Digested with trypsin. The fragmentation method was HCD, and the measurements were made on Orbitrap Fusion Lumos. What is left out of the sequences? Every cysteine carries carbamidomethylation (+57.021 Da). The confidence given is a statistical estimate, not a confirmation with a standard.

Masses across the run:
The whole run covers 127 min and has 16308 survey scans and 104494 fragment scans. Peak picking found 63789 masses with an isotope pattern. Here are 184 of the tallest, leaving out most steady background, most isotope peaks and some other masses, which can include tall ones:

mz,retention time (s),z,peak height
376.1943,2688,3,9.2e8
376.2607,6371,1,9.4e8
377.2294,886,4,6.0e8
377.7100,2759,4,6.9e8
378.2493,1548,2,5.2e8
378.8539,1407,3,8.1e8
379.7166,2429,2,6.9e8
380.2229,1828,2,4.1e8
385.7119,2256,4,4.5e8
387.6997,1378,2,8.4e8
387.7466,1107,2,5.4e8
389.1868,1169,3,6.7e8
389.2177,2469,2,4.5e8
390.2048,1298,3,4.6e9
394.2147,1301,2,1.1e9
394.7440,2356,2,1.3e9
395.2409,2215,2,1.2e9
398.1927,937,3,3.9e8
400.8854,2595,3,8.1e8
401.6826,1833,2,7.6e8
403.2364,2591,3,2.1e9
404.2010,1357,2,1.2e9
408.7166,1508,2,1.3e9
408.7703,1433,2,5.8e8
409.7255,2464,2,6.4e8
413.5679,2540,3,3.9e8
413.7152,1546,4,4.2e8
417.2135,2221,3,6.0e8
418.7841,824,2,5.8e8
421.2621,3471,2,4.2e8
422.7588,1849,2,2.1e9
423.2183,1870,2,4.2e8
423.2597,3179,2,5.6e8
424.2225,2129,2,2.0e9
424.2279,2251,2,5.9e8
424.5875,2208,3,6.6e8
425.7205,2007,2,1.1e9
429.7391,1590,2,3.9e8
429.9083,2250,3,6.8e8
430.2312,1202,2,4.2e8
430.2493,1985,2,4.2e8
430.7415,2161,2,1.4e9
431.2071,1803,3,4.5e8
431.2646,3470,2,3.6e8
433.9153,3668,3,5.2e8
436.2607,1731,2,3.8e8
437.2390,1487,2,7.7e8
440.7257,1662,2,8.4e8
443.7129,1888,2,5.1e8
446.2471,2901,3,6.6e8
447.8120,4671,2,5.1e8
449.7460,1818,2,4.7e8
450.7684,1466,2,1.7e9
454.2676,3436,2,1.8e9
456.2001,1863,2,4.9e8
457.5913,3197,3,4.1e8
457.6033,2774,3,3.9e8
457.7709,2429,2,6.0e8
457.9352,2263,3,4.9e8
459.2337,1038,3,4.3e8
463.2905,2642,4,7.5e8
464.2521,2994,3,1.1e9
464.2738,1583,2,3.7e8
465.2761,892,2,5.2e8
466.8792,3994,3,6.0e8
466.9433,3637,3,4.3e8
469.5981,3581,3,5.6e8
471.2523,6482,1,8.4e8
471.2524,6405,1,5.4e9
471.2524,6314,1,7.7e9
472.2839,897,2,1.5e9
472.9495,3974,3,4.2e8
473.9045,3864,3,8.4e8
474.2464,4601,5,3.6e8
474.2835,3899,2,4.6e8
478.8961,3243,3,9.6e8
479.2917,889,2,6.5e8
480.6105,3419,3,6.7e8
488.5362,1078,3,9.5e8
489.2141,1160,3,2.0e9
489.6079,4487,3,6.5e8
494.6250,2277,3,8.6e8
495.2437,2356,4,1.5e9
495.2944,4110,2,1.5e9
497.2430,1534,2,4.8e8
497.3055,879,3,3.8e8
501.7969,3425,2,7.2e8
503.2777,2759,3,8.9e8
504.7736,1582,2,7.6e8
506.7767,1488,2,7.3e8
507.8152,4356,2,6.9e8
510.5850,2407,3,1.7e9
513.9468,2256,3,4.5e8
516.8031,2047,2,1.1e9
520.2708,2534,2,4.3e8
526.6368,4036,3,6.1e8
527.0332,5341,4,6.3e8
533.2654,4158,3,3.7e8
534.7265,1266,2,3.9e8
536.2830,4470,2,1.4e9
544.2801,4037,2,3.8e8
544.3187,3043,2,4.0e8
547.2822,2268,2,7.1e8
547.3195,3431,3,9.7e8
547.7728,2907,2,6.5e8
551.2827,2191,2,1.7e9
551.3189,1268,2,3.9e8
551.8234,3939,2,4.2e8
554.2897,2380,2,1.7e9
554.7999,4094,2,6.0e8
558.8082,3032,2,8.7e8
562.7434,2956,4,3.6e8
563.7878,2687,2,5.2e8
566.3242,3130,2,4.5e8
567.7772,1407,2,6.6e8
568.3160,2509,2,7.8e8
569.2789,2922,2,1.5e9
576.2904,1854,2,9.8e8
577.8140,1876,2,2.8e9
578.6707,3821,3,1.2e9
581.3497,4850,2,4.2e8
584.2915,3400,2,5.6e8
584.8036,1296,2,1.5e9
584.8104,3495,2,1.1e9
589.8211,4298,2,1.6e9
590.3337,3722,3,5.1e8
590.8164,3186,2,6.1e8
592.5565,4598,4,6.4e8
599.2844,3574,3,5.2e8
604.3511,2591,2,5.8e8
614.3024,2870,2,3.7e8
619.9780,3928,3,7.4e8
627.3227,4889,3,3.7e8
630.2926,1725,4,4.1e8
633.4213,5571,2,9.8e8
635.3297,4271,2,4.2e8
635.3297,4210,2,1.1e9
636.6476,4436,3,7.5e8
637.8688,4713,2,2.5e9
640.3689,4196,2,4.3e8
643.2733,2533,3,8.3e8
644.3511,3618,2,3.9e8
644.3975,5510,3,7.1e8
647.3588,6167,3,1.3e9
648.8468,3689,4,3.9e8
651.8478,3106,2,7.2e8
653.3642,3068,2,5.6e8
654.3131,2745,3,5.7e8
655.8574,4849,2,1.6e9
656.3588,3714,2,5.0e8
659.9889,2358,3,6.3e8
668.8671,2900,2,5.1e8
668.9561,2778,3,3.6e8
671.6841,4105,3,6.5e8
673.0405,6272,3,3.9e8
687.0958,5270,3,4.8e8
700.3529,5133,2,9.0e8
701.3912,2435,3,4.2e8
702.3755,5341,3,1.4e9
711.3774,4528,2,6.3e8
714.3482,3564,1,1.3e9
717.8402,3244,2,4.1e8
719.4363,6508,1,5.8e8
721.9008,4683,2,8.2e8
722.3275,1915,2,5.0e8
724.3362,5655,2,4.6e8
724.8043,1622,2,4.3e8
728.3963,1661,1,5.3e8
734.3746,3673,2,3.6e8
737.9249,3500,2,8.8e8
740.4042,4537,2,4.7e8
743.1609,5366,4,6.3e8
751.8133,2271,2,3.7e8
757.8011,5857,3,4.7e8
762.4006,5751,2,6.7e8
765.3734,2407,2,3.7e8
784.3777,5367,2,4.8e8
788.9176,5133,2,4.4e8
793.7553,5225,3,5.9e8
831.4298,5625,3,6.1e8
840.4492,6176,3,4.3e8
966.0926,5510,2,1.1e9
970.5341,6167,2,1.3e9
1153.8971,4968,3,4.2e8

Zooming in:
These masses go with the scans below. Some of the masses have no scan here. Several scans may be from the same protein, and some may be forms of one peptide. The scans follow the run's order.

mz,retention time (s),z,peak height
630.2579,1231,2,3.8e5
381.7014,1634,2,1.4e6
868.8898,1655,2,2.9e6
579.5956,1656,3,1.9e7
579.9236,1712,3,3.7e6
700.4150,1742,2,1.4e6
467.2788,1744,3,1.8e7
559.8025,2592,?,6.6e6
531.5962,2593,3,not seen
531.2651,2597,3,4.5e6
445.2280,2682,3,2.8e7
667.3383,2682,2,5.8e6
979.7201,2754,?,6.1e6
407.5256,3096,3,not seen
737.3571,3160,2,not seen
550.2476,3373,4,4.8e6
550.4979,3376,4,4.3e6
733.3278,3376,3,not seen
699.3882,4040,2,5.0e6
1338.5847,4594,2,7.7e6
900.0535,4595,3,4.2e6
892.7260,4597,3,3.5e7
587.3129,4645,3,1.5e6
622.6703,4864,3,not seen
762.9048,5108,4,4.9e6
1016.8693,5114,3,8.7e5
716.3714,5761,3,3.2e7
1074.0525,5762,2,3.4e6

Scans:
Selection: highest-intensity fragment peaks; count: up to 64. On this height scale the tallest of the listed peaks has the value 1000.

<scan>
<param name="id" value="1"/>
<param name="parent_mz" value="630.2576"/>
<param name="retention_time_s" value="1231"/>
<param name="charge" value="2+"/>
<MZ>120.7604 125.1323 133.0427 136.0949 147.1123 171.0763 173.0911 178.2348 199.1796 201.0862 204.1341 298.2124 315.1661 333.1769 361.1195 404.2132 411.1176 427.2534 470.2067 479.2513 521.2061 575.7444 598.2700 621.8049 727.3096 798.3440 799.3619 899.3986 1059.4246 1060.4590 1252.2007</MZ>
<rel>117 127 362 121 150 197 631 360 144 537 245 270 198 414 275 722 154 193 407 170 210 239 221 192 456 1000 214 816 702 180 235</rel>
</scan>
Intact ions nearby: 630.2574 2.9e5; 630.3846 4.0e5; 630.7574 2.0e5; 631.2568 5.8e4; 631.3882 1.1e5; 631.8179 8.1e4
Marked peaks:
mz,ion
147.1123,y1 +K
470.2067,y3 +CY
598.2700,y4 +Q
727.3096,y5 +E
798.3440,y6 +A
899.3986,y7 +T
1059.4246,y8 +C
201.0862,b2 +AE
361.1195,b3 +C
521.2061,y8-H2O++
173.0911,a2
133.0427,immonium C(cam)
ID: AECTAEQCYK (0.99)

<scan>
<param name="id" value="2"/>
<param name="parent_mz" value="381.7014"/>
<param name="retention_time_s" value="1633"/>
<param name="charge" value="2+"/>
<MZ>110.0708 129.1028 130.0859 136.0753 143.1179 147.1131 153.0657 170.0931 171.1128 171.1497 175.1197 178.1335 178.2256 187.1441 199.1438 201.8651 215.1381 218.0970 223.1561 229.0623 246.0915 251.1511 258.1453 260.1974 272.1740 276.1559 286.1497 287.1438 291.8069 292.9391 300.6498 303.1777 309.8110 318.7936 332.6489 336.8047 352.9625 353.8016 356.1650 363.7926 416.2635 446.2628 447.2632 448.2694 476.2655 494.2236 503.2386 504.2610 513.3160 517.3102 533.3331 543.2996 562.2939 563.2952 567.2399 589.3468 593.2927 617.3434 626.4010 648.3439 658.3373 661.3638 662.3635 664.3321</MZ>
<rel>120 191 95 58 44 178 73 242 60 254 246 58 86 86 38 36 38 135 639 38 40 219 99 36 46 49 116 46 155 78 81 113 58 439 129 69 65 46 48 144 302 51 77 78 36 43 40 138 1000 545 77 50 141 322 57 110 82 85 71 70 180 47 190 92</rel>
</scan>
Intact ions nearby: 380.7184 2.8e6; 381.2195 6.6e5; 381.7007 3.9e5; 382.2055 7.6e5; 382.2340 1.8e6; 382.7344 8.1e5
Marked peaks:
mz,ion
175.1197,y1 +R
303.1777,y3 +AG
416.2635,y4 +L
517.3102,y5 +T
648.3439,y6 +M
246.0915,b2 +NM
286.1497,y3-NH3
229.0623,b2-NH3
218.0970,a2
ID: NMTLAGR (0.95)

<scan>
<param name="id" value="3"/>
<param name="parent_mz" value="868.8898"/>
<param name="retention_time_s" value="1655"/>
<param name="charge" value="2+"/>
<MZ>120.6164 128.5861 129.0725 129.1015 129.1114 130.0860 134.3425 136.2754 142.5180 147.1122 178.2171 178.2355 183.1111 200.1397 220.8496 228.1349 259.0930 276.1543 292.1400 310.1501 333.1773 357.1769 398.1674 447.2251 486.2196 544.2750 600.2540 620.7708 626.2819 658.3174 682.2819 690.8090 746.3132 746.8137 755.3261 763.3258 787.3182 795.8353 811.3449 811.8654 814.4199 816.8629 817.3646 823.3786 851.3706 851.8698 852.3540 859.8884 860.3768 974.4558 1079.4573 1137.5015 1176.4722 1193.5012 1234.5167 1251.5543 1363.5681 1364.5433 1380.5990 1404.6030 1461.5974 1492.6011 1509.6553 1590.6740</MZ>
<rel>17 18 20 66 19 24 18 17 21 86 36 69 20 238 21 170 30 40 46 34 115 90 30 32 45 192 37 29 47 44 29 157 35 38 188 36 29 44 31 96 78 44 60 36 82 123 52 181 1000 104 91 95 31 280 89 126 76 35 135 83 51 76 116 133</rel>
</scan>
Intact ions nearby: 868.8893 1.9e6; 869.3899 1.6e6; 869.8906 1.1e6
Marked peaks:
mz,ion
147.1122,y1 +K
276.1543,y2 +E
333.1773,y3 +G
447.2251,y4 +N
544.2750,y5 +P
658.3174,y6 +N
814.4199,y7 +R
974.4558,y8 +C
1137.5015,y9 +Y
1251.5543,y10 +N
626.2819,y10++
1380.5990,y11 +E
690.8090,y11++
1509.6553,y12 +E
755.3261,y12++
811.8654,y13++ +L
228.1349,b2 +NL
357.1769,b3 +E
486.2196,b4 +E
763.3258,b6 +NY
1079.4573,b8 +CR
1193.5012,b9 +N
1404.6030,b11 +PN
1590.6740,b13 +GE
795.8353,b13++
129.1015,y1-H2O
130.0860,y1-NH3
1234.5167,y10-NH3
1363.5681,y11-NH3
682.2819,y11-NH3++
1492.6011,y12-NH3
746.8137,y12-NH3++
1176.4722,b9-NH3
787.3182,b13-NH3++
200.1397,a2
859.8884,precursor-H2O++
860.3768,precursor-NH3++
259.0930,int(EE)
398.1674,int(PNGE)
ID: NLEENYCRNPNGEK (0.99)

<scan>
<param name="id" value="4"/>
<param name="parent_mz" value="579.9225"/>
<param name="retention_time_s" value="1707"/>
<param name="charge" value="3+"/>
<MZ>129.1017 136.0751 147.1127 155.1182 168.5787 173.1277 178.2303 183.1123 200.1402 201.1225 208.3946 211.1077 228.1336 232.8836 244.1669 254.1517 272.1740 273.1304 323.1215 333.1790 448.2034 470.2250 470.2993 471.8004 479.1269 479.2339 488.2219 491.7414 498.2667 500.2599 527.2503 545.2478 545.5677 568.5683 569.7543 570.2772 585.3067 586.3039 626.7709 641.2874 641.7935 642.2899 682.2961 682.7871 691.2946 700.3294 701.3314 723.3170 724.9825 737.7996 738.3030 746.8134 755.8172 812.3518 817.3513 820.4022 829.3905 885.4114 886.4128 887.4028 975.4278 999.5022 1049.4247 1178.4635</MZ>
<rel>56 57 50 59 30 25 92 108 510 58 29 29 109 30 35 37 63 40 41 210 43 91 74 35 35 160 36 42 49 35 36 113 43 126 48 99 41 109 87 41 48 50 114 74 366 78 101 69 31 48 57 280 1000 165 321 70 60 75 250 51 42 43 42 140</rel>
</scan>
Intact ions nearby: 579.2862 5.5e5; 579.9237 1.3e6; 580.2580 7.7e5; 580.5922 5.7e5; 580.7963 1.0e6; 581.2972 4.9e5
Compared with scan 3, this peptide measures about 0.98 Da heavier. The peaks in common include scan 3's b2, y1 and y3. Moved by the same mass, divided by the ion's charge: that scan's y4 to 448.2034, y5 to 545.2478, y8 to 975.4278, y10++ to 626.7709, y11++ to 691.2946.
Marked peaks:
mz,ion
147.1127,y1 +K
333.1790,y3 +GE
448.2034,y4 +N[Deamidated]
545.2478,y5 +P
273.1304,y5++
975.4278,y8 +CRN
488.2219,y8++
569.7543,y9++ +Y
626.7709,y10++ +N
691.2946,y11++ +E
755.8172,y12++ +E
812.3518,y13++ +L
228.1336,b2 +NL
129.1017,y1-H2O
527.2503,y5-H2O
641.2874,y6-H2O
682.2961,y11-H2O++
682.7871,y11-NH3++
746.8134,y12-H2O++
211.1077,b2-NH3
200.1402,a2
136.0751,immonium Y
ID: NLEENYCRNPN[Deamidated]GEK (0.99)

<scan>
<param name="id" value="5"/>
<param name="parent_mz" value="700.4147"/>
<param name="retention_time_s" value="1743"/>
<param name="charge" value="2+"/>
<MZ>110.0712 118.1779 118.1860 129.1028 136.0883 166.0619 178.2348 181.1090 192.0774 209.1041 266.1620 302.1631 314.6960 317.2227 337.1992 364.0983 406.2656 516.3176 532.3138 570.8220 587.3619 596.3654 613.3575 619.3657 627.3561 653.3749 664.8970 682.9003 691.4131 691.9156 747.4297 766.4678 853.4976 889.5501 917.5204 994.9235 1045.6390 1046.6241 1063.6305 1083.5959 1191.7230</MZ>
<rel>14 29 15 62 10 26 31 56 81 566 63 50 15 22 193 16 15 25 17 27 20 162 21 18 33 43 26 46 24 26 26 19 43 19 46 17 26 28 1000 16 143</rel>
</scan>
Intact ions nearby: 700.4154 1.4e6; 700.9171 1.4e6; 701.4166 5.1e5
Marked peaks:
mz,ion
317.2227,y3 +GIK
516.3176,y5 +AQ
653.3749,y6 +H
766.4678,y7 +I
853.4976,y8 +S
1063.6305,y10 +PL
532.3138,y10++
1191.7230,y11 +K
596.3654,y11++
664.8970,y12++ +H
209.1041,b2 +AH
337.1992,b3 +K
1083.5959,b10
570.8220,b11++ +G
627.3561,b12++ +I
129.1028,y1-H2O
587.3619,y11-H2O++
181.1090,a2
691.4131,precursor-H2O++
266.1620,int(HK)
110.0712,immonium H
691.9156,precursor-H2O++ M+1
ID: AHKPLSIHAQGIK (0.99)

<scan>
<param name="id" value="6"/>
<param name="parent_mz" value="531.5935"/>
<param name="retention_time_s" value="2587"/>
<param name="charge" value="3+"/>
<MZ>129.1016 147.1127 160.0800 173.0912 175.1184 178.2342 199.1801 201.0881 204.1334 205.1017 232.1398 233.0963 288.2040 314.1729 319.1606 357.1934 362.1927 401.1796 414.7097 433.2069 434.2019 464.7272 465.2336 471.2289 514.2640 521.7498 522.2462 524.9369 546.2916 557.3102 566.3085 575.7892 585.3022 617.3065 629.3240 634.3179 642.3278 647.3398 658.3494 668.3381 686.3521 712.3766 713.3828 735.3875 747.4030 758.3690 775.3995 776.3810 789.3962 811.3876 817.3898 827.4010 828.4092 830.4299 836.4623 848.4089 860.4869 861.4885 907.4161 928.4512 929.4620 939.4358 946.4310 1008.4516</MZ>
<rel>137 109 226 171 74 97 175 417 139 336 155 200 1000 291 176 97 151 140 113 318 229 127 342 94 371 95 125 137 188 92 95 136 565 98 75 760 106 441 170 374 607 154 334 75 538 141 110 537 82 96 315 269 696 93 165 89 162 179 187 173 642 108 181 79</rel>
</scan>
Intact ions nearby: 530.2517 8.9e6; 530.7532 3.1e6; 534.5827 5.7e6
Marked peaks:
mz,ion
147.1127,y1 +K
204.1334,y2 +G
319.1606,y3 +N[Deamidated]
433.2069,y4 +N
546.2916,y5 +I
647.3398,y6 +T
776.3810,y7 +E
907.4161,y8 +M
1008.4516,y9 +T
401.1796,b3 +RDE
514.2640,b4 +I
585.3022,b5 +A
686.3521,b6 +T
817.3898,b7 +M
946.4310,b8 +E
129.1016,y1-H2O
629.3240,y6-H2O
758.3690,y7-H2O
668.3381,b6-H2O
557.3102,a5
658.3494,a6
789.3962,a7
314.1729,int(EIA)
ID: RDEIATMETINN[Deamidated]GK (0.98)

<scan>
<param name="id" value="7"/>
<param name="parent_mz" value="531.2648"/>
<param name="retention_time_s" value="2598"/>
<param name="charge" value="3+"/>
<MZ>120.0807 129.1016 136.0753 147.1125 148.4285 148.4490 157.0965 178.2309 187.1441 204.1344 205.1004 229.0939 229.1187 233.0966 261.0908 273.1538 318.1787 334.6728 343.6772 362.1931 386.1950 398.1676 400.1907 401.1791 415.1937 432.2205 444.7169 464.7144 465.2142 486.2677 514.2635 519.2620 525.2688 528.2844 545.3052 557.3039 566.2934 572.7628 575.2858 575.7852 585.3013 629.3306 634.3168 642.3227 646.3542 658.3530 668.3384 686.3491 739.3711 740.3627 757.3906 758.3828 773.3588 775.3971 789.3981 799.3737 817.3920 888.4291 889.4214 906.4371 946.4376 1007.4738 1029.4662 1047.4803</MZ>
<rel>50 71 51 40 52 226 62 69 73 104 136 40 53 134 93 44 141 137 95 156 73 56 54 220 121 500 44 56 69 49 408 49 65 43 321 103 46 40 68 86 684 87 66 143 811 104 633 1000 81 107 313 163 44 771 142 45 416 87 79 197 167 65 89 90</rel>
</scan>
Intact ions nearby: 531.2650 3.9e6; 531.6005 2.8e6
Against scan 6, the neutral mass is about 0.99 Da lighter. Shared peaks include that scan's b3, b4, b5, b6, b7, b8, y1 and y2. Shifted by that mass: that scan's y3 to 318.1787, y4 to 432.2205, y5 to 545.3052, y6 to 646.3542, y7 to 775.3971.
Marked peaks:
mz,ion
147.1125,y1 +K
204.1344,y2 +G
318.1787,y3 +N
432.2205,y4 +N
545.3052,y5 +I
273.1538,y5++
646.3542,y6 +T
775.3971,y7 +E
906.4371,y8 +M
401.1791,b3 +RDE
514.2635,b4 +I
585.3013,b5 +A
686.3491,b6 +T
343.6772,b6++
817.3920,b7 +M
946.4376,b8 +E
1047.4803,b9 +T
129.1016,y1-H2O
415.1937,y4-NH3
528.2844,y5-NH3
629.3306,y6-NH3
757.3906,y7-H2O
888.4291,y8-H2O
444.7169,y8-H2O++
668.3384,b6-H2O
334.6728,b6-H2O++
799.3737,b7-H2O
400.1907,b7-H2O++
464.7144,b8-H2O++
1029.4662,b9-H2O
486.2677,a4
557.3039,a5
658.3530,a6
789.3981,a7
205.1004,int(TM-CO)
229.0939,int(NN)
233.0966,int(TM)
261.0908,int(ME)
ID: RDEIATMETINNGK (0.99)

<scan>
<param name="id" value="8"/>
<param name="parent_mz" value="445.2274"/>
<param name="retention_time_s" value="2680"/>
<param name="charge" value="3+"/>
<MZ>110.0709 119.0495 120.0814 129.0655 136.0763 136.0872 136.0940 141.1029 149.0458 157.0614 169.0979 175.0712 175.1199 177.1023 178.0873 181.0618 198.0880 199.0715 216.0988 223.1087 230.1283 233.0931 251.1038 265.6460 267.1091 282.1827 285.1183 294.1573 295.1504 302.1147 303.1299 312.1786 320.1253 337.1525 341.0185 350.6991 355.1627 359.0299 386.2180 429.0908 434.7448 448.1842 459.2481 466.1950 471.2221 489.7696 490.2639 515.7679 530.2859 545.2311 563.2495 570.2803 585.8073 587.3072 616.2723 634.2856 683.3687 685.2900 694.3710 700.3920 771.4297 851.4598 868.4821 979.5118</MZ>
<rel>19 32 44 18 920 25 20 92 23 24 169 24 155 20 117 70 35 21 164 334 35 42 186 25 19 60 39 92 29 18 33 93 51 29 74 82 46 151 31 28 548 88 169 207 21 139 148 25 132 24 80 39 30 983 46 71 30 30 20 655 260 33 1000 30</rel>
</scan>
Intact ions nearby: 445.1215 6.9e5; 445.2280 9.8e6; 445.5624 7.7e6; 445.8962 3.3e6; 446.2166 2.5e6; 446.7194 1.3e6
Marked peaks:
mz,ion
175.1199,y1 +R
312.1786,y2 +H
459.2481,y3 +F
230.1283,y3++
530.2859,y4 +A
265.6460,y4++
587.3072,y5 +G
294.1573,y5++
700.3920,y6 +L
350.6991,y6++
771.4297,y7 +A
386.2180,y7++
868.4821,y8 +P
434.7448,y8++
585.8073,y11++ +SSQ
251.1038,b2 +YS
466.1950,b4 +SQ
563.2495,b5 +P
634.2856,b6 +A
295.1504,y2-NH3
570.2803,y5-NH3
683.3687,y6-NH3
851.4598,y8-NH3
979.5118,y9-NH3
490.2639,y9-NH3++
233.0931,b2-H2O
320.1253,b3-H2O
448.1842,b4-H2O
616.2723,b6-H2O
223.1087,a2
129.0655,int(GA)
141.1029,int(PA-CO)
157.0614,int(SS-H2O)
169.0979,int(PA)
175.0712,int(SS)
198.0880,int(SQ-H2O)
216.0988,int(SQ)
282.1827,int(PAL)
285.1183,int(SSQ-H2O)
303.1299,int(SSQ)
110.0709,immonium H
120.0814,immonium F
136.0763,immonium Y
ID: YSSQPALGAFHR (0.99)

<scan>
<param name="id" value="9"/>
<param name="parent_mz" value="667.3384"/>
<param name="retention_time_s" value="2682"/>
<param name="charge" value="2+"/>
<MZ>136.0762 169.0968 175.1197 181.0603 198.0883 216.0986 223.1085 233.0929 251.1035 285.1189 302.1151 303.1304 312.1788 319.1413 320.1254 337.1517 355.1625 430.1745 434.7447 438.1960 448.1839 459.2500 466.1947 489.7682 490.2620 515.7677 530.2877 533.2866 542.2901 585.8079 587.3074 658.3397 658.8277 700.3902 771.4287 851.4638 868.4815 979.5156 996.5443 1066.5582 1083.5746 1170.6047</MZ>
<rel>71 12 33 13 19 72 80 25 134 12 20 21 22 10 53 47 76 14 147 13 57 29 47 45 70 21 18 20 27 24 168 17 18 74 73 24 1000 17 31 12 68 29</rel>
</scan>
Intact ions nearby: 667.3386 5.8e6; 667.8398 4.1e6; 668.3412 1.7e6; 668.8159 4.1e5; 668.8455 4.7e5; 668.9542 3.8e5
The same neutral mass as scan 8, at another charge and at about the same time. Recurring here: that scan's y3, y4, y5, y6, y7, y8, y8++ and y11++.
Marked peaks:
mz,ion
175.1197,y1 +R
312.1788,y2 +H
459.2500,y3 +F
530.2877,y4 +A
587.3074,y5 +G
700.3902,y6 +L
771.4287,y7 +A
868.4815,y8 +P
434.7447,y8++
996.5443,y9 +Q
1083.5746,y10 +S
542.2901,y10++
1170.6047,y11 +S
585.8079,y11++
251.1035,b2 +YS
466.1947,b4 +SQ
979.5156,y9-NH3
490.2620,y9-NH3++
533.2866,y10-H2O++
233.0929,b2-H2O
320.1254,b3-H2O
448.1839,b4-H2O
223.1085,a2
658.3397,precursor-H2O++
658.8277,precursor-NH3++
169.0968,int(PA)
198.0883,int(SQ-H2O)
216.0986,int(SQ)
285.1189,int(SSQ-H2O)
303.1304,int(SSQ)
136.0762,immonium Y
ID: YSSQPALGAFHR (0.99)

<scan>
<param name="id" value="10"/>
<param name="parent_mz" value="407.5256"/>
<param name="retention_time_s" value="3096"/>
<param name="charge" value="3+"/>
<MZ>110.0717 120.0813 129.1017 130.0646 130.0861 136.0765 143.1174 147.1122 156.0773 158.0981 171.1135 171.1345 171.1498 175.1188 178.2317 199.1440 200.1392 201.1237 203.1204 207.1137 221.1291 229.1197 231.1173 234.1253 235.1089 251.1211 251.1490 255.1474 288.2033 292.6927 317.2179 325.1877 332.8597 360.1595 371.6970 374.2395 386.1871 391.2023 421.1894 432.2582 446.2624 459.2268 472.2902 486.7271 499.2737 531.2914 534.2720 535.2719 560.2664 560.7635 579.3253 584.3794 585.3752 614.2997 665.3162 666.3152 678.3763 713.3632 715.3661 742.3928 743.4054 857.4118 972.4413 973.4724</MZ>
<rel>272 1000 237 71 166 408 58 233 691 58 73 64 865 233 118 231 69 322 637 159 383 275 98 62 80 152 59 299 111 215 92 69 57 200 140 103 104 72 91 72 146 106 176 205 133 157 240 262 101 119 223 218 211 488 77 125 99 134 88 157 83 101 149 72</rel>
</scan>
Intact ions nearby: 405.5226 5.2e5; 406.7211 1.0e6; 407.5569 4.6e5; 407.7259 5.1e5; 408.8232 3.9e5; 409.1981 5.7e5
Marked peaks:
mz,ion
147.1122,y1 +K
432.2582,y3 +RE
579.3253,y4 +F
742.3928,y5 +Y
371.6970,y5++
857.4118,y6 +D
972.4413,y7 +D
486.7271,y7++
560.2664,y8++ +F
129.1017,y1-H2O
130.0861,y1-NH3
231.1173,b2-H2O
221.1291,a2
120.0813,immonium F
136.0765,immonium Y
560.7635,y8++ M+1
ID: TFDDYFREK (0.99)

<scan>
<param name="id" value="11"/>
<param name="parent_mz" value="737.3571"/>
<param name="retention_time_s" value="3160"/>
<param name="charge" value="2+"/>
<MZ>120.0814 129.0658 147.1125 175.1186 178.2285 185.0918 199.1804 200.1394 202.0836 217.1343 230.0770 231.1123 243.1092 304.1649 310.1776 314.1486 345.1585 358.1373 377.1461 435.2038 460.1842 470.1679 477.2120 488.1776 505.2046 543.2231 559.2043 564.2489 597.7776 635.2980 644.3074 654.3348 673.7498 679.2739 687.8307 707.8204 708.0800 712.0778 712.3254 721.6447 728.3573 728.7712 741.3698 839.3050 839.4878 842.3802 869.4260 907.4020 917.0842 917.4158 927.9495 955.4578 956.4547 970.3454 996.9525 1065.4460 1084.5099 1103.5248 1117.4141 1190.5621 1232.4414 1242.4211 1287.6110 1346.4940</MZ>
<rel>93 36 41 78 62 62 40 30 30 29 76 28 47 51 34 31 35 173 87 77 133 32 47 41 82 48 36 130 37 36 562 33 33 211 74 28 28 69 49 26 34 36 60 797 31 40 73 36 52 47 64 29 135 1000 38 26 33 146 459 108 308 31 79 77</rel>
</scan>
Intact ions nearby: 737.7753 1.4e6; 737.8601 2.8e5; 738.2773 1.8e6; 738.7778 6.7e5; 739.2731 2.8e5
Marked peaks:
mz,ion
147.1125,y1 +K
310.1776,y2 +Y
654.3348,y5 +CLA
741.3698,y6 +S
869.4260,y7 +Q
956.4547,y8 +S
1103.5248,y9 +F
1190.5621,y10 +S
1287.6110,y11 +P
644.3074,y11++
687.8307,y12++ +S
635.2980,y11-H2O++
728.3573,precursor-H2O++
345.1585,int(CLA)
120.0814,immonium F
ID: VSPSFSQSCLAYK (0.99)
Likely interfering peptide: GANDFMCDEMER (2+), giving b2 129.0658, y1 175.1186, b3 243.1092, y2 304.1649, b4 358.1373, y3 435.2038, b5 505.2046, y4 564.2489, y5 679.2739, y6 839.3050, y7 970.3454, y8 1117.4141, y9 1232.4414, y10 1346.4940

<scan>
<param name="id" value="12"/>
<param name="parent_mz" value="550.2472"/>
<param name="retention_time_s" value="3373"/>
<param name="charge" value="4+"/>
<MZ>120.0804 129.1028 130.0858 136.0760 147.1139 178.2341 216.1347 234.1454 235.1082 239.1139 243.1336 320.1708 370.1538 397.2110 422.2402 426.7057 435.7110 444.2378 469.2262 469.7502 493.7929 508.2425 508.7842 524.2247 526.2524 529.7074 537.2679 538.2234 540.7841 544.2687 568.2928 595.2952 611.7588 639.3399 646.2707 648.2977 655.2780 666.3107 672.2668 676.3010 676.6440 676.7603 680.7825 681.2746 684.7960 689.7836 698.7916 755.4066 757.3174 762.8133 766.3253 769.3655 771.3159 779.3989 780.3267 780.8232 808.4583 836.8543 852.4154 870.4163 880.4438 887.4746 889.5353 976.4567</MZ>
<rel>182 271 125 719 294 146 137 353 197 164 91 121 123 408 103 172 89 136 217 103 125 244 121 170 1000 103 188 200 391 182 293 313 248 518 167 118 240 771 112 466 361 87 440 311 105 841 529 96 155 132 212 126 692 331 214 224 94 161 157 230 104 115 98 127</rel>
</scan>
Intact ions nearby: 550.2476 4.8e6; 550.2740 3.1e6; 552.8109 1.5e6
Marked peaks:
mz,ion
147.1139,y1 +K
234.1454,y2 +S
397.2110,y3 +Y
526.2524,y4 +E
639.3399,y5 +L
320.1708,y5++
976.4567,y8 +SSY
676.3010,y16+++
538.2234,b9++
611.7588,b10++ +F
655.2780,b11++ +S
698.7916,b12++ +S
780.3267,b13++ +Y
836.8543,b14++ +L
129.1028,y1-H2O
130.0858,y1-NH3
216.1347,y2-H2O
508.2425,y4-H2O
544.2687,b5-H2O
529.7074,b9-NH3++
646.2707,b11-H2O++
689.7836,b12-H2O++
771.3159,b13-H2O++
235.1082,int(FS)
243.1336,int(LE)
120.0804,immonium F
136.0760,immonium Y
780.8232,b13++ M+1
ID: GNSRFECSHFSSYLEYSK (0.99)

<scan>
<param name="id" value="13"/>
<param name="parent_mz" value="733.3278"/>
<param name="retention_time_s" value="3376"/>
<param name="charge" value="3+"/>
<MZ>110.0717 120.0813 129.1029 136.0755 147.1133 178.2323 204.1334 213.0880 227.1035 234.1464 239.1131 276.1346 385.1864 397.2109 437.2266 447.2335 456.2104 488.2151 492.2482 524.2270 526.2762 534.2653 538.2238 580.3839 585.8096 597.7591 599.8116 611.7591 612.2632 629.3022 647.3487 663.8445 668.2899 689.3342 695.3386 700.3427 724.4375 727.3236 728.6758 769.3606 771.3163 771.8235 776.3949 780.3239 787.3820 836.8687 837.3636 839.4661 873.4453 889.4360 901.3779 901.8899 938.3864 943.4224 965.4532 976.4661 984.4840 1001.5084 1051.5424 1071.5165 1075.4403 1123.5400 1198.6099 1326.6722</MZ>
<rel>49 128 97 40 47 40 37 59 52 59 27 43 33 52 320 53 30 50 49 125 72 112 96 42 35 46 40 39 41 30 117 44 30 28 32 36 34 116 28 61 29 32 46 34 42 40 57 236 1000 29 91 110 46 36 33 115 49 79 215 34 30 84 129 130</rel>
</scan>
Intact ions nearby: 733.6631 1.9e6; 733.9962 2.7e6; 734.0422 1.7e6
Same neutral mass as scan 12, in a different charge state and at about the same time. Recurring here: that scan's b9++, b10++, b13++, b14++, y1, y2, y3 and y8.
Marked peaks:
mz,ion
147.1133,y1 +K
234.1464,y2 +S
397.2109,y3 +Y
889.4360,y7
976.4661,y8 +S
1123.5400,y9 +F
938.3864,b8
1075.4403,b9 +H
538.2238,b9++
611.7591,b10++ +F
780.3239,b13++ +SSY
836.8687,b14++ +L
901.3779,b15++ +E
129.1029,y1-H2O
771.3163,b13-H2O++
727.3236,precursor-H2O+++
110.0717,immonium H
120.0813,immonium F
136.0755,immonium Y
612.2632,b10++ M+1
771.8235,b13-H2O++ M+1
837.3636,b14++ M+1
ID: GNSRFECSHFSSYLEYSK (0.99)
Likely interfering peptide: VGVKPVGSDPDFQPELSGAGSR (3+), giving y5 447.2335, y6 534.2653, b6 580.3839, y7 647.3487, b8 724.4375, y8 776.3949, b9 839.4661, y9 873.4453, y10 1001.5084, b11 1051.5424, b12 1198.6099, b13 1326.6722

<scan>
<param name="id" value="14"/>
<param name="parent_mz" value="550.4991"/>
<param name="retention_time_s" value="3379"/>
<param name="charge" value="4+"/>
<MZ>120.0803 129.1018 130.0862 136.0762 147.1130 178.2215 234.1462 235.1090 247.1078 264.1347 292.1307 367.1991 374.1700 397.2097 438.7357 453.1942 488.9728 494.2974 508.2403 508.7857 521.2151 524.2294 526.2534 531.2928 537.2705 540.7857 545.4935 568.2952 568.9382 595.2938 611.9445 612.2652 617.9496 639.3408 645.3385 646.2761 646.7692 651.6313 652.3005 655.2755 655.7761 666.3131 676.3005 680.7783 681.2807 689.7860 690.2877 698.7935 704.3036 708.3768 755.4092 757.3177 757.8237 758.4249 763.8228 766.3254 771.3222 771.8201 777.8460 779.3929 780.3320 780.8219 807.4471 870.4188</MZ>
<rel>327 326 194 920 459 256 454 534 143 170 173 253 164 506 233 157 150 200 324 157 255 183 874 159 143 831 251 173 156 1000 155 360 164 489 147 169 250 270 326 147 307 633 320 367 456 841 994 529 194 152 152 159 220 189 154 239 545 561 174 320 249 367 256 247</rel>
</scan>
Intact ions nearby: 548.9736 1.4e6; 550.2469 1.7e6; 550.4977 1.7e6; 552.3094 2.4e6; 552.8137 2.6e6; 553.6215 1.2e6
Marked peaks:
mz,ion
147.1130,y1 +K
234.1462,y2 +S
397.2097,y3 +Y
526.2534,y4 +E
639.3408,y5 +L
676.3005,y16+++
655.2755,b11++
698.7935,b12++ +S
780.3320,b13++ +Y
129.1018,y1-H2O
130.0862,y1-NH3
508.2403,y4-H2O
646.2761,b11-H2O++
646.7692,b11-NH3++
689.7860,b12-H2O++
690.2877,b12-NH3++
771.3222,b13-H2O++
771.8201,b13-NH3++
235.1090,int(FS)
120.0803,immonium F
136.0762,immonium Y
655.7761,b11++ M+1
ID: GNSRFECSHFSSYLEYSK at M+1 (0.90)

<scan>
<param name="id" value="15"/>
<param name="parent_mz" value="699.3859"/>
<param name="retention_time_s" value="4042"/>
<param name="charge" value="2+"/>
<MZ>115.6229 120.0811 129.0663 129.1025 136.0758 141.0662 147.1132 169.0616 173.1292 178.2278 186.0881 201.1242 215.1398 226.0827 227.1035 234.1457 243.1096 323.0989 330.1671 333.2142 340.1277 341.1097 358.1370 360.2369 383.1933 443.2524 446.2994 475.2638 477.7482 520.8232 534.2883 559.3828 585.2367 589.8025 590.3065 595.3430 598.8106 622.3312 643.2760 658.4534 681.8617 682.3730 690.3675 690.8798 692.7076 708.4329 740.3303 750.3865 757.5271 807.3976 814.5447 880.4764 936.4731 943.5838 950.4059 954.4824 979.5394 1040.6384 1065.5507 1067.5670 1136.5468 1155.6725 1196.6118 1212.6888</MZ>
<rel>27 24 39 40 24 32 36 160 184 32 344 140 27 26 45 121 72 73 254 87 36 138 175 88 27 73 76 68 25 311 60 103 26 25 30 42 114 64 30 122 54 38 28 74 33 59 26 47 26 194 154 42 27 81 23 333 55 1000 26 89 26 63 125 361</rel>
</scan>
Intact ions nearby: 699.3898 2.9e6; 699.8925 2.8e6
Marked peaks:
mz,ion
147.1132,y1 +K
234.1457,y2 +S
333.2142,y3 +V
446.2994,y4 +L
559.3828,y5 +L
658.4534,y6 +V
757.5271,y7 +V
814.5447,y8 +G
943.5838,y9 +E
1040.6384,y10 +P
520.8232,y10++
1155.6725,y11 +D
1212.6888,y12 +G
186.0881,b2 +GQ
243.1096,b3 +G
358.1370,b4 +D
740.3303,b8
129.1025,y1-H2O
169.0616,b2-NH3
226.0827,b3-NH3
340.1277,b4-H2O
341.1097,b4-NH3
690.8798,precursor-NH3++
227.1035,int(PE)
383.1933,int(PEGV)
595.3430,int(PEGVVL)
ID: GQGDPEGVVLLVSK (0.99)

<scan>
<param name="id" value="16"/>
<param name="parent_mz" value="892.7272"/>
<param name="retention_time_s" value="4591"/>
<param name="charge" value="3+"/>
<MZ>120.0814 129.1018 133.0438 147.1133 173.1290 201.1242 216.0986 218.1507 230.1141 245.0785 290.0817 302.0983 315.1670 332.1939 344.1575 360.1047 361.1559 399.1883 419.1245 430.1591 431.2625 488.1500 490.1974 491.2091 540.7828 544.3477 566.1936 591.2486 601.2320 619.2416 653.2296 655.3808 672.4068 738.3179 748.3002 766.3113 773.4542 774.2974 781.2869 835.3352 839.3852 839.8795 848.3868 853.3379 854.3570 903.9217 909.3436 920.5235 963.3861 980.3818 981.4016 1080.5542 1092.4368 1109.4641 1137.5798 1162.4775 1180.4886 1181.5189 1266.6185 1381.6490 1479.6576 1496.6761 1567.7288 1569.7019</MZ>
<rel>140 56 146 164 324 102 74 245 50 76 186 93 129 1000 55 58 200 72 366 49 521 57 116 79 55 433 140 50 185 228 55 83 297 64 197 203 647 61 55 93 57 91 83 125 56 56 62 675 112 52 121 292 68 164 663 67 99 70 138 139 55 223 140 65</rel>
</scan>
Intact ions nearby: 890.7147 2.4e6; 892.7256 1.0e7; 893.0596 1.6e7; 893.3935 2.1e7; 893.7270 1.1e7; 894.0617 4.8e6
Marked peaks:
mz,ion
147.1133,y1 +K
218.1507,y2 +A
332.1939,y3 +N
431.2625,y4 +V
544.3477,y5 +L
672.4068,y6 +Q
773.4542,y7 +T
920.5235,y8 +F
1080.5542,y9 +C
540.7828,y9++
1137.5798,y10 +G
1266.6185,y11 +E
1381.6490,y12 +D
1496.6761,y13 +D
848.3868,y15++ +QA
201.1242,b2 +SI
361.1559,b3 +C
490.1974,b4 +E
619.2416,b5 +E
766.3113,b6 +F
853.3379,b7 +S
981.4016,b8 +Q
1109.4641,b9 +Q
1180.4886,b10 +A
129.1018,y1-H2O
315.1670,y3-NH3
655.3808,y6-NH3
1479.6576,y13-NH3
839.3852,y15-H2O++
839.8795,y15-NH3++
601.2320,b5-H2O
748.3002,b6-H2O
835.3352,b7-H2O
963.3861,b8-H2O
1092.4368,b9-NH3
1162.4775,b10-H2O
173.1290,a2
591.2486,a5
738.3179,a6
216.0986,int(SQ)
230.1141,int(TQ)
245.0785,int(DE)
290.0817,int(CE)
302.0983,int(ADD)
344.1575,int(SQQ)
360.1047,int(DDE)
419.1245,int(CEE)
430.1591,int(QADD)
566.1936,int(CEEF)
120.0814,immonium F
133.0438,immonium C(cam)
ID: SICEEFSQQADDEGCFTQLVNAK (0.99)

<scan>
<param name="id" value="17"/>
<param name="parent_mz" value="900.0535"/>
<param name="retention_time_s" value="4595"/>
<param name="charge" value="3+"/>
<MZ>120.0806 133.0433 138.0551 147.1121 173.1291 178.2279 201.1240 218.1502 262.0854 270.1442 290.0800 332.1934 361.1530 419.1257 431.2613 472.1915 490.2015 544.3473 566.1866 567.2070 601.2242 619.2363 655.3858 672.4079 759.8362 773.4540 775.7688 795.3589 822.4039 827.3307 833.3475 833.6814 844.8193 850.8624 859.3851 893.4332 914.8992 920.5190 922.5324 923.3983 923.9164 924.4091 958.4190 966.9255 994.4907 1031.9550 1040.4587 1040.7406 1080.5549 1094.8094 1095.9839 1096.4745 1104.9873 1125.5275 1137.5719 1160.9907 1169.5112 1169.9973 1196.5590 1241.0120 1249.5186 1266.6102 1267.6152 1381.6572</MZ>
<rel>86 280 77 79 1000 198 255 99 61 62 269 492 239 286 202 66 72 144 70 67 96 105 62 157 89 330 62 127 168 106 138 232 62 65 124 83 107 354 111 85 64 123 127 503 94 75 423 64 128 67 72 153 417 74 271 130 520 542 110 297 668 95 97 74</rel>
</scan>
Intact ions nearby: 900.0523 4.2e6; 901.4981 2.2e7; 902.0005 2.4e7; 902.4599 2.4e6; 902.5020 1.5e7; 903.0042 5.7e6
Compared with scan 16, the neutral mass is about 21.98 Da heavier. Recurring here: that scan's y5, y6, y7, y8, y9, y10, y11 and y12. Moved by the same mass, divided by the ion's charge: scan 16's y15++ to 859.3851.
Marked peaks:
mz,ion
147.1121,y1 +K
218.1502,y2 +A
332.1934,y3 +N
431.2613,y4 +V
544.3473,y5 +L
672.4079,y6 +Q
773.4540,y7 +T
920.5190,y8 +F
1080.5549,y9 +C
1137.5719,y10 +G
1266.6102,y11 +E
1381.6572,y12 +D
759.8362,y13++ +D[Cation:Na]
795.3589,y14++ +A
859.3851,y15++ +Q
923.3983,y16++ +Q
966.9255,y17++ +S
1040.4587,y18++ +F
1104.9873,y19++ +E
1169.5112,y20++ +E
1249.5186,y21++ +C
833.3475,y21+++
201.1240,b2 +SI
361.1530,b3 +C
490.2015,b4 +E
619.2363,b5 +E
655.3858,y6-NH3
850.8624,y15-NH3++
914.8992,y16-NH3++
958.4190,y17-NH3++
1031.9550,y18-NH3++
1095.9839,y19-H2O++
1096.4745,y19-NH3++
1160.9907,y20-NH3++
1241.0120,y21-NH3++
472.1915,b4-H2O
601.2242,b5-H2O
173.1291,a2
262.0854,int(CE-CO)
290.0800,int(CE)
419.1257,int(CEE)
120.0806,immonium F
133.0433,immonium C(cam)
833.6814,y21+++ M+1
1267.6152,y11 M+1
ID: SICEEFSQQADDEGCFTQLVNAK with a sodium ion in place of a proton (+21.982 Da) (unlocalised) (0.90)

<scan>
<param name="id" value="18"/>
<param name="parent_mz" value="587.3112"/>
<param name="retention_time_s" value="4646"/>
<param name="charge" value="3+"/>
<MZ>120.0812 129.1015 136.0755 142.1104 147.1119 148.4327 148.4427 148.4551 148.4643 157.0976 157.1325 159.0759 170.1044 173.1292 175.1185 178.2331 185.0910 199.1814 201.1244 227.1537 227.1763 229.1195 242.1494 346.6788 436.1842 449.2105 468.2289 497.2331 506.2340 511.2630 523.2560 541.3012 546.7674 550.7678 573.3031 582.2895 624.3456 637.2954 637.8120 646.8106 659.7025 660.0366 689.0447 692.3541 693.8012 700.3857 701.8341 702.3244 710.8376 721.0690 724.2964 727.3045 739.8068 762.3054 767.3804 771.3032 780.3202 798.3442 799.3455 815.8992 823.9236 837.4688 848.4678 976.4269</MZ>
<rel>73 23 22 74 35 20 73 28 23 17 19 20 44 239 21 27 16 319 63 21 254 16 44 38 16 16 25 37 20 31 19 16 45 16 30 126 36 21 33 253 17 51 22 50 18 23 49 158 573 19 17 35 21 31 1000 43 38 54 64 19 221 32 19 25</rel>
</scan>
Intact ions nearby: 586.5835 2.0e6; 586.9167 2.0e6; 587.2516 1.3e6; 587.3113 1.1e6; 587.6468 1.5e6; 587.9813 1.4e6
Marked peaks:
mz,ion
175.1185,y1 +R
692.3541,y5
346.6788,y5++
497.2331,y7++ +WD
546.7674,y8++ +V
582.2895,y9++ +A
646.8106,y10++ +E
710.8376,y11++ +Q
767.3804,y12++ +I
823.9236,y13++ +L
227.1763,b2 +LL
976.4269,y7-NH3
637.8120,y10-H2O++
701.8341,y11-H2O++
702.3244,y11-NH3++
199.1814,a2
242.1494,int(IQ)
ID: LLIQEAVWDETMRR (0.99)

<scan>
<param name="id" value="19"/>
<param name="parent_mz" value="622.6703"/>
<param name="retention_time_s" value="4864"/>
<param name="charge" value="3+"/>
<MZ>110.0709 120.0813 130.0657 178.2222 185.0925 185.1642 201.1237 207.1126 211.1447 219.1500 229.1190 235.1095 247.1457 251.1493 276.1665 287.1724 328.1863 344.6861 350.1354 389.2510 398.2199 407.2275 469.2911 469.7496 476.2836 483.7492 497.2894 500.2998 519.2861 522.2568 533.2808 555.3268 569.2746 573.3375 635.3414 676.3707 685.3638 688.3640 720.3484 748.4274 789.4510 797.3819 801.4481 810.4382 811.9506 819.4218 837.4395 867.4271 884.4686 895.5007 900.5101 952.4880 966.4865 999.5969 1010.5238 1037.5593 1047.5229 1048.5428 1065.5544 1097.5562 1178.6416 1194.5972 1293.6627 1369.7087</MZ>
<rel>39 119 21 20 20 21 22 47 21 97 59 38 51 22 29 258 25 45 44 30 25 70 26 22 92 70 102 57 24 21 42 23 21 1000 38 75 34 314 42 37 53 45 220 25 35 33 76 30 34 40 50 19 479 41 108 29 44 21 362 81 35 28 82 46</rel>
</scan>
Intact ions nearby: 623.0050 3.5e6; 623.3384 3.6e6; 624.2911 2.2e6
Marked peaks:
mz,ion
276.1665,y2 +TR
389.2510,y3 +I
476.2836,y4 +S
573.3375,y5 +P
287.1724,y5++
688.3640,y6 +D
344.6861,y6++
801.4481,y7 +L
900.5101,y8 +V
1369.7087,y12
685.3638,y12++
810.4382,y14++ +IH
247.1457,b2 +VF
497.2894,b4 +IH
837.4395,b7 +PGW
966.4865,b8 +E
483.7492,b8++
1065.5544,b9 +V
533.2808,b9++
1178.6416,b10 +L
1293.6627,b11 +D
555.3268,y5-H2O
819.4218,b7-H2O
219.1500,a2
469.2911,a4
1037.5593,a9
185.0925,int(PS)
201.1237,int(SI)
229.1190,int(EV)
251.1493,int(IH)
328.1863,int(VLD)
398.2199,int(FIH)
569.2746,int(PGWEV)
110.0709,immonium H
120.0813,immonium F
ID: VFIHPGWEVLDPSITR (0.99)

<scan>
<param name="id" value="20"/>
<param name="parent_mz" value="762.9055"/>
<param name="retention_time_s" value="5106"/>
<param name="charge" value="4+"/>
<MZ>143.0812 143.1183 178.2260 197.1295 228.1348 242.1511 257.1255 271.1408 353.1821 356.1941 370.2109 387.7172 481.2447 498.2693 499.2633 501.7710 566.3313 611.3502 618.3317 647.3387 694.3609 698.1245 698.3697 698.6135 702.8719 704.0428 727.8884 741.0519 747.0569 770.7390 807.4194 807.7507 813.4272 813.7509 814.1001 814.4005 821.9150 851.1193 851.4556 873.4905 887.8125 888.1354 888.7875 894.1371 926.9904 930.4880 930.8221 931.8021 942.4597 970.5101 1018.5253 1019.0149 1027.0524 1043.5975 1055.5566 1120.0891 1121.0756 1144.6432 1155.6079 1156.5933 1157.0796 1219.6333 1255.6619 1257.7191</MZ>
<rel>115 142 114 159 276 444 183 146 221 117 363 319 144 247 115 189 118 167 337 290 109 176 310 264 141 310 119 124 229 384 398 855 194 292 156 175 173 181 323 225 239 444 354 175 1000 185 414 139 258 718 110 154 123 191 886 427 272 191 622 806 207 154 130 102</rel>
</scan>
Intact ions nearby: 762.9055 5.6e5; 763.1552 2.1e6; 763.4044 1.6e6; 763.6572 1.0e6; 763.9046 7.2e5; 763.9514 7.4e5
Marked peaks:
mz,ion
387.7172,y6++
501.7710,y8++ +ID
499.2633,y12+++
821.9150,y13++ +F
926.9904,y15++ +PL
618.3317,y15+++
970.5101,y16++ +S
647.3387,y16+++
1027.0524,y17++ +L
1055.5566,y18++ +G
704.0428,y18+++
1120.0891,y19++ +E
747.0569,y19+++
1155.6079,y20++ +A
770.7390,y20+++
1219.6333,y21++ +Q
813.4272,y21+++
851.1193,y22+++ +L
143.0812,b2 +AA
242.1511,b3 +V
370.2109,b4 +Q
498.2693,b5 +Q
611.3502,b6 +L
1018.5253,y17-NH3++
353.1821,b4-NH3
481.2447,b5-NH3
228.1348,int(VQ)
257.1255,int(QQ)
356.1941,int(VQQ)
851.4556,y22+++ M+1
ID: AAVQQLQAEGLSPLFHQLDIDDRQSIR (0.99)
Likely interfering peptide: AAQVTIQSSGTFSTK (2+), giving b3 271.1408, y8 814.4005, y9 942.4597, y11 1156.5933, y12 1255.6619

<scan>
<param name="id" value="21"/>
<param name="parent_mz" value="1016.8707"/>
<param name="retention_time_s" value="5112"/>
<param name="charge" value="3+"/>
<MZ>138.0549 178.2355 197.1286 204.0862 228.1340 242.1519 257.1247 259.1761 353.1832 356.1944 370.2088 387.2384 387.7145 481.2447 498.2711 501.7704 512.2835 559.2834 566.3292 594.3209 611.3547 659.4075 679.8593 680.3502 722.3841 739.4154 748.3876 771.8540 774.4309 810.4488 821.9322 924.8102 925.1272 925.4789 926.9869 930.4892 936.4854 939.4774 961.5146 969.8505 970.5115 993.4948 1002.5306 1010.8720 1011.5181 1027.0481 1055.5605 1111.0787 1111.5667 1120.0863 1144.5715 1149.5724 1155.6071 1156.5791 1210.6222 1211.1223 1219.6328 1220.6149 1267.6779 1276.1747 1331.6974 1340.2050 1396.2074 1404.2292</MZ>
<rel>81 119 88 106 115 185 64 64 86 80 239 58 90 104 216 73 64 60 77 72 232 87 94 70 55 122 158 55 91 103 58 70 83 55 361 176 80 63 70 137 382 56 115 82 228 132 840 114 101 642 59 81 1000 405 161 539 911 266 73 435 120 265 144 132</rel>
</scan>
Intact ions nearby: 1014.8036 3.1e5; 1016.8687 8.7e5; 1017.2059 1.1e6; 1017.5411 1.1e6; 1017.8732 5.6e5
Same neutral mass as scan 20, in a different charge state and at about the same time. Recurring here: scan 20's y13++, y15++, y16++, y17++, y18++, y19++, y20++ and y21++.
Marked peaks:
mz,ion
659.4075,y5
774.4309,y6 +D
387.7145,y6++
1002.5306,y8 +ID
501.7704,y8++
559.2834,y9++ +D
679.8593,y11++ +QL
748.3876,y12++ +H
821.9322,y13++ +F
926.9869,y15++ +PL
970.5115,y16++ +S
1027.0481,y17++ +L
1055.5605,y18++ +G
1120.0863,y19++ +E
1155.6071,y20++ +A
1219.6328,y21++ +Q
1276.1747,y22++ +L
1340.2050,y23++ +Q
1404.2292,y24++ +Q
936.4854,y24+++
242.1519,b3 +AAV
370.2088,b4 +Q
498.2711,b5 +Q
611.3547,b6 +L
739.4154,b7 +Q
810.4488,b8 +A
939.4774,b9 +E
961.5146,y16-H2O++
1111.0787,y19-H2O++
1111.5667,y19-NH3++
1210.6222,y21-H2O++
1211.1223,y21-NH3++
1267.6779,y22-NH3++
1331.6974,y23-NH3++
353.1832,b4-NH3
481.2447,b5-NH3
594.3209,b6-NH3
722.3841,b7-NH3
1010.8720,precursor-H2O+++
228.1340,int(VQ)
257.1247,int(QQ)
356.1944,int(VQQ)
ID: AAVQQLQAEGLSPLFHQLDIDDRQSIR (0.99)

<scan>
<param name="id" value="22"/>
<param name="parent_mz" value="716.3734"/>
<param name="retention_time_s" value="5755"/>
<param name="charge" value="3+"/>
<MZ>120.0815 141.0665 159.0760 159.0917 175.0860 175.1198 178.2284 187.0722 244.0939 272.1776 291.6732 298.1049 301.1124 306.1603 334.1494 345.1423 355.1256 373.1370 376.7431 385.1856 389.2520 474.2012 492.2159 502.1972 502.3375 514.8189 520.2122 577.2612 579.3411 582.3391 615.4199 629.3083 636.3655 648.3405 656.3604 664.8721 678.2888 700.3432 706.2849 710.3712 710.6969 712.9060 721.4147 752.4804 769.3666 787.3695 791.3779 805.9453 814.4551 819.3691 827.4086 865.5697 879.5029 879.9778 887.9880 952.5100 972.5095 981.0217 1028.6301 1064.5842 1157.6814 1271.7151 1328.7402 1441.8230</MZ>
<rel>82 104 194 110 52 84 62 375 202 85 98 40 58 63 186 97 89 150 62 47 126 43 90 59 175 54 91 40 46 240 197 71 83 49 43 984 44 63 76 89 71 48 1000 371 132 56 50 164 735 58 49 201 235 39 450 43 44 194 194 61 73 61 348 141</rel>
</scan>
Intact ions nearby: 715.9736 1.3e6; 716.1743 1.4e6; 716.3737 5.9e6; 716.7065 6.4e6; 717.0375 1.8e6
Marked peaks:
mz,ion
175.1198,y1 +R
389.2520,y3 +TL
502.3375,y4 +L
615.4199,y5 +L
752.4804,y6 +H
376.7431,y6++
865.5697,y7 +L
1028.6301,y8 +Y
514.8189,y8++
1157.6814,y9 +E
579.3411,y9++
1271.7151,y10 +N
636.3655,y10++
1328.7402,y11 +G
664.8721,y11++
1441.8230,y12 +L
721.4147,y12++
814.4551,y13++ +W
887.9880,y14++ +F
952.5100,y15++ +E
981.0217,y16++ +G
187.0722,b2 +GE
244.0939,b3 +G
373.1370,b4 +E
706.2849,b6 +FW
819.3691,b7 +L
656.3604,y11-NH3++
712.9060,y12-NH3++
805.9453,y13-NH3++
972.5095,y16-NH3++
355.1256,b4-H2O
502.1972,b5-H2O
159.0760,a2
345.1423,a4
678.2888,a6
791.3779,a7
710.3712,precursor-H2O+++
710.6969,precursor-NH3+++
120.0815,immonium F
159.0917,immonium W
ID: GEGEFWLGNEYLHLLTLR (0.99)
Likely interfering peptide: HTFSGVASVESSSGEAFHVGKTPIVGQPSIPGGPVR (5+), giving y6 582.3391, b6 629.3083, b7 700.3432, y9 879.5029, y11 1064.5842

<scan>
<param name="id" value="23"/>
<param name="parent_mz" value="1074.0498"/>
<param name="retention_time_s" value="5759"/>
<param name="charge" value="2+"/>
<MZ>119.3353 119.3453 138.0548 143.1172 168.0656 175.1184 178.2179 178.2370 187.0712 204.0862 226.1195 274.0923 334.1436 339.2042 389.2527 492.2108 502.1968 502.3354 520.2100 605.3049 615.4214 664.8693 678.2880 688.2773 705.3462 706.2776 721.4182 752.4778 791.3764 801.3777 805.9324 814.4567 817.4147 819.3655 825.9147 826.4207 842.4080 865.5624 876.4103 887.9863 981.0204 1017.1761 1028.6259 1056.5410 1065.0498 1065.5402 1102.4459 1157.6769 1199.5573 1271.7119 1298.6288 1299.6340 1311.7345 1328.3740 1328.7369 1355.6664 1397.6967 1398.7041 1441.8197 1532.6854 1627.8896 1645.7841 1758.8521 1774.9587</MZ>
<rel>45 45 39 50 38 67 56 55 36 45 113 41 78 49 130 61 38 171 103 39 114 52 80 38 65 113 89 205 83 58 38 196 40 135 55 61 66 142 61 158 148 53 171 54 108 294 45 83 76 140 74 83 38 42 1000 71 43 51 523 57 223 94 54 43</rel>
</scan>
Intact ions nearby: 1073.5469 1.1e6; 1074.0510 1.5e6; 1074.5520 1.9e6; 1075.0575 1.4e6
The same neutral mass as scan 22, at another charge and at about the same time. The peaks in common include that scan's y10, y11, y11++, y12, y12++, y13++, y14++ and y16++.
Marked peaks:
mz,ion
175.1184,y1 +R
389.2527,y3 +TL
502.3354,y4 +L
615.4214,y5 +L
752.4778,y6 +H
865.5624,y7 +L
1028.6259,y8 +Y
1157.6769,y9 +E
1271.7119,y10 +N
1328.7369,y11 +G
664.8693,y11++
1441.8197,y12 +L
721.4182,y12++
1627.8896,y13 +W
814.4567,y13++
1774.9587,y14 +F
887.9863,y14++
981.0204,y16++ +GE
187.0712,b2 +GE
520.2100,b5 +GEF
706.2776,b6 +W
819.3655,b7 +L
1532.6854,b13
1645.7841,b14 +L
1758.8521,b15 +L
805.9324,y13-NH3++
502.1968,b5-H2O
688.2773,b6-H2O
1102.4459,b10-NH3
492.2108,a5
678.2880,a6
791.3764,a7
1065.0498,precursor-H2O++
1065.5402,precursor-NH3++
ID: GEGEFWLGNEYLHLLTLR (0.99)

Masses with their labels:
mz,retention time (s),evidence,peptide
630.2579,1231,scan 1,AECTAEQCYK
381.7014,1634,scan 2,NMTLAGR
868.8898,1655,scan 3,NLEENYCRNPNGEK
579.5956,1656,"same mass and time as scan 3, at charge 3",NLEENYCRNPNGEK
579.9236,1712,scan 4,NLEENYCRNPN[Deamidated]GEK
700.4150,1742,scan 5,AHKPLSIHAQGIK
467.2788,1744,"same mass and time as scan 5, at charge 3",AHKPLSIHAQGIK
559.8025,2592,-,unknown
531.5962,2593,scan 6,RDEIATMETINN[Deamidated]GK
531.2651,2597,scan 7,RDEIATMETINNGK
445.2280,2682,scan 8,YSSQPALGAFHR
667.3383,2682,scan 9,YSSQPALGAFHR
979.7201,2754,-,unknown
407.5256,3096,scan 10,TFDDYFREK
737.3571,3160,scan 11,VSPSFSQSCLAYK
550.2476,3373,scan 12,GNSRFECSHFSSYLEYSK
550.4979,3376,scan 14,GNSRFECSHFSSYLEYSK at M+1
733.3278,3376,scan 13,GNSRFECSHFSSYLEYSK
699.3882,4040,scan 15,GQGDPEGVVLLVSK
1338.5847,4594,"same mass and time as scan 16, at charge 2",SICEEFSQQADDEGCFTQLVNAK
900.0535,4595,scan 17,SICEEFSQQADDEGCFTQLVNAK with a sodium ion in place of a proton (+21.982 Da) (unlocalised)
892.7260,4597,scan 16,SICEEFSQQADDEGCFTQLVNAK
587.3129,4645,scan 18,LLIQEAVWDETMRR
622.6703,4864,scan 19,VFIHPGWEVLDPSITR
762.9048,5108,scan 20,AAVQQLQAEGLSPLFHQLDIDDRQSIR
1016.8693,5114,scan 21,AAVQQLQAEGLSPLFHQLDIDDRQSIR
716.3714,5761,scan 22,GEGEFWLGNEYLHLLTLR
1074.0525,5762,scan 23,GEGEFWLGNEYLHLLTLR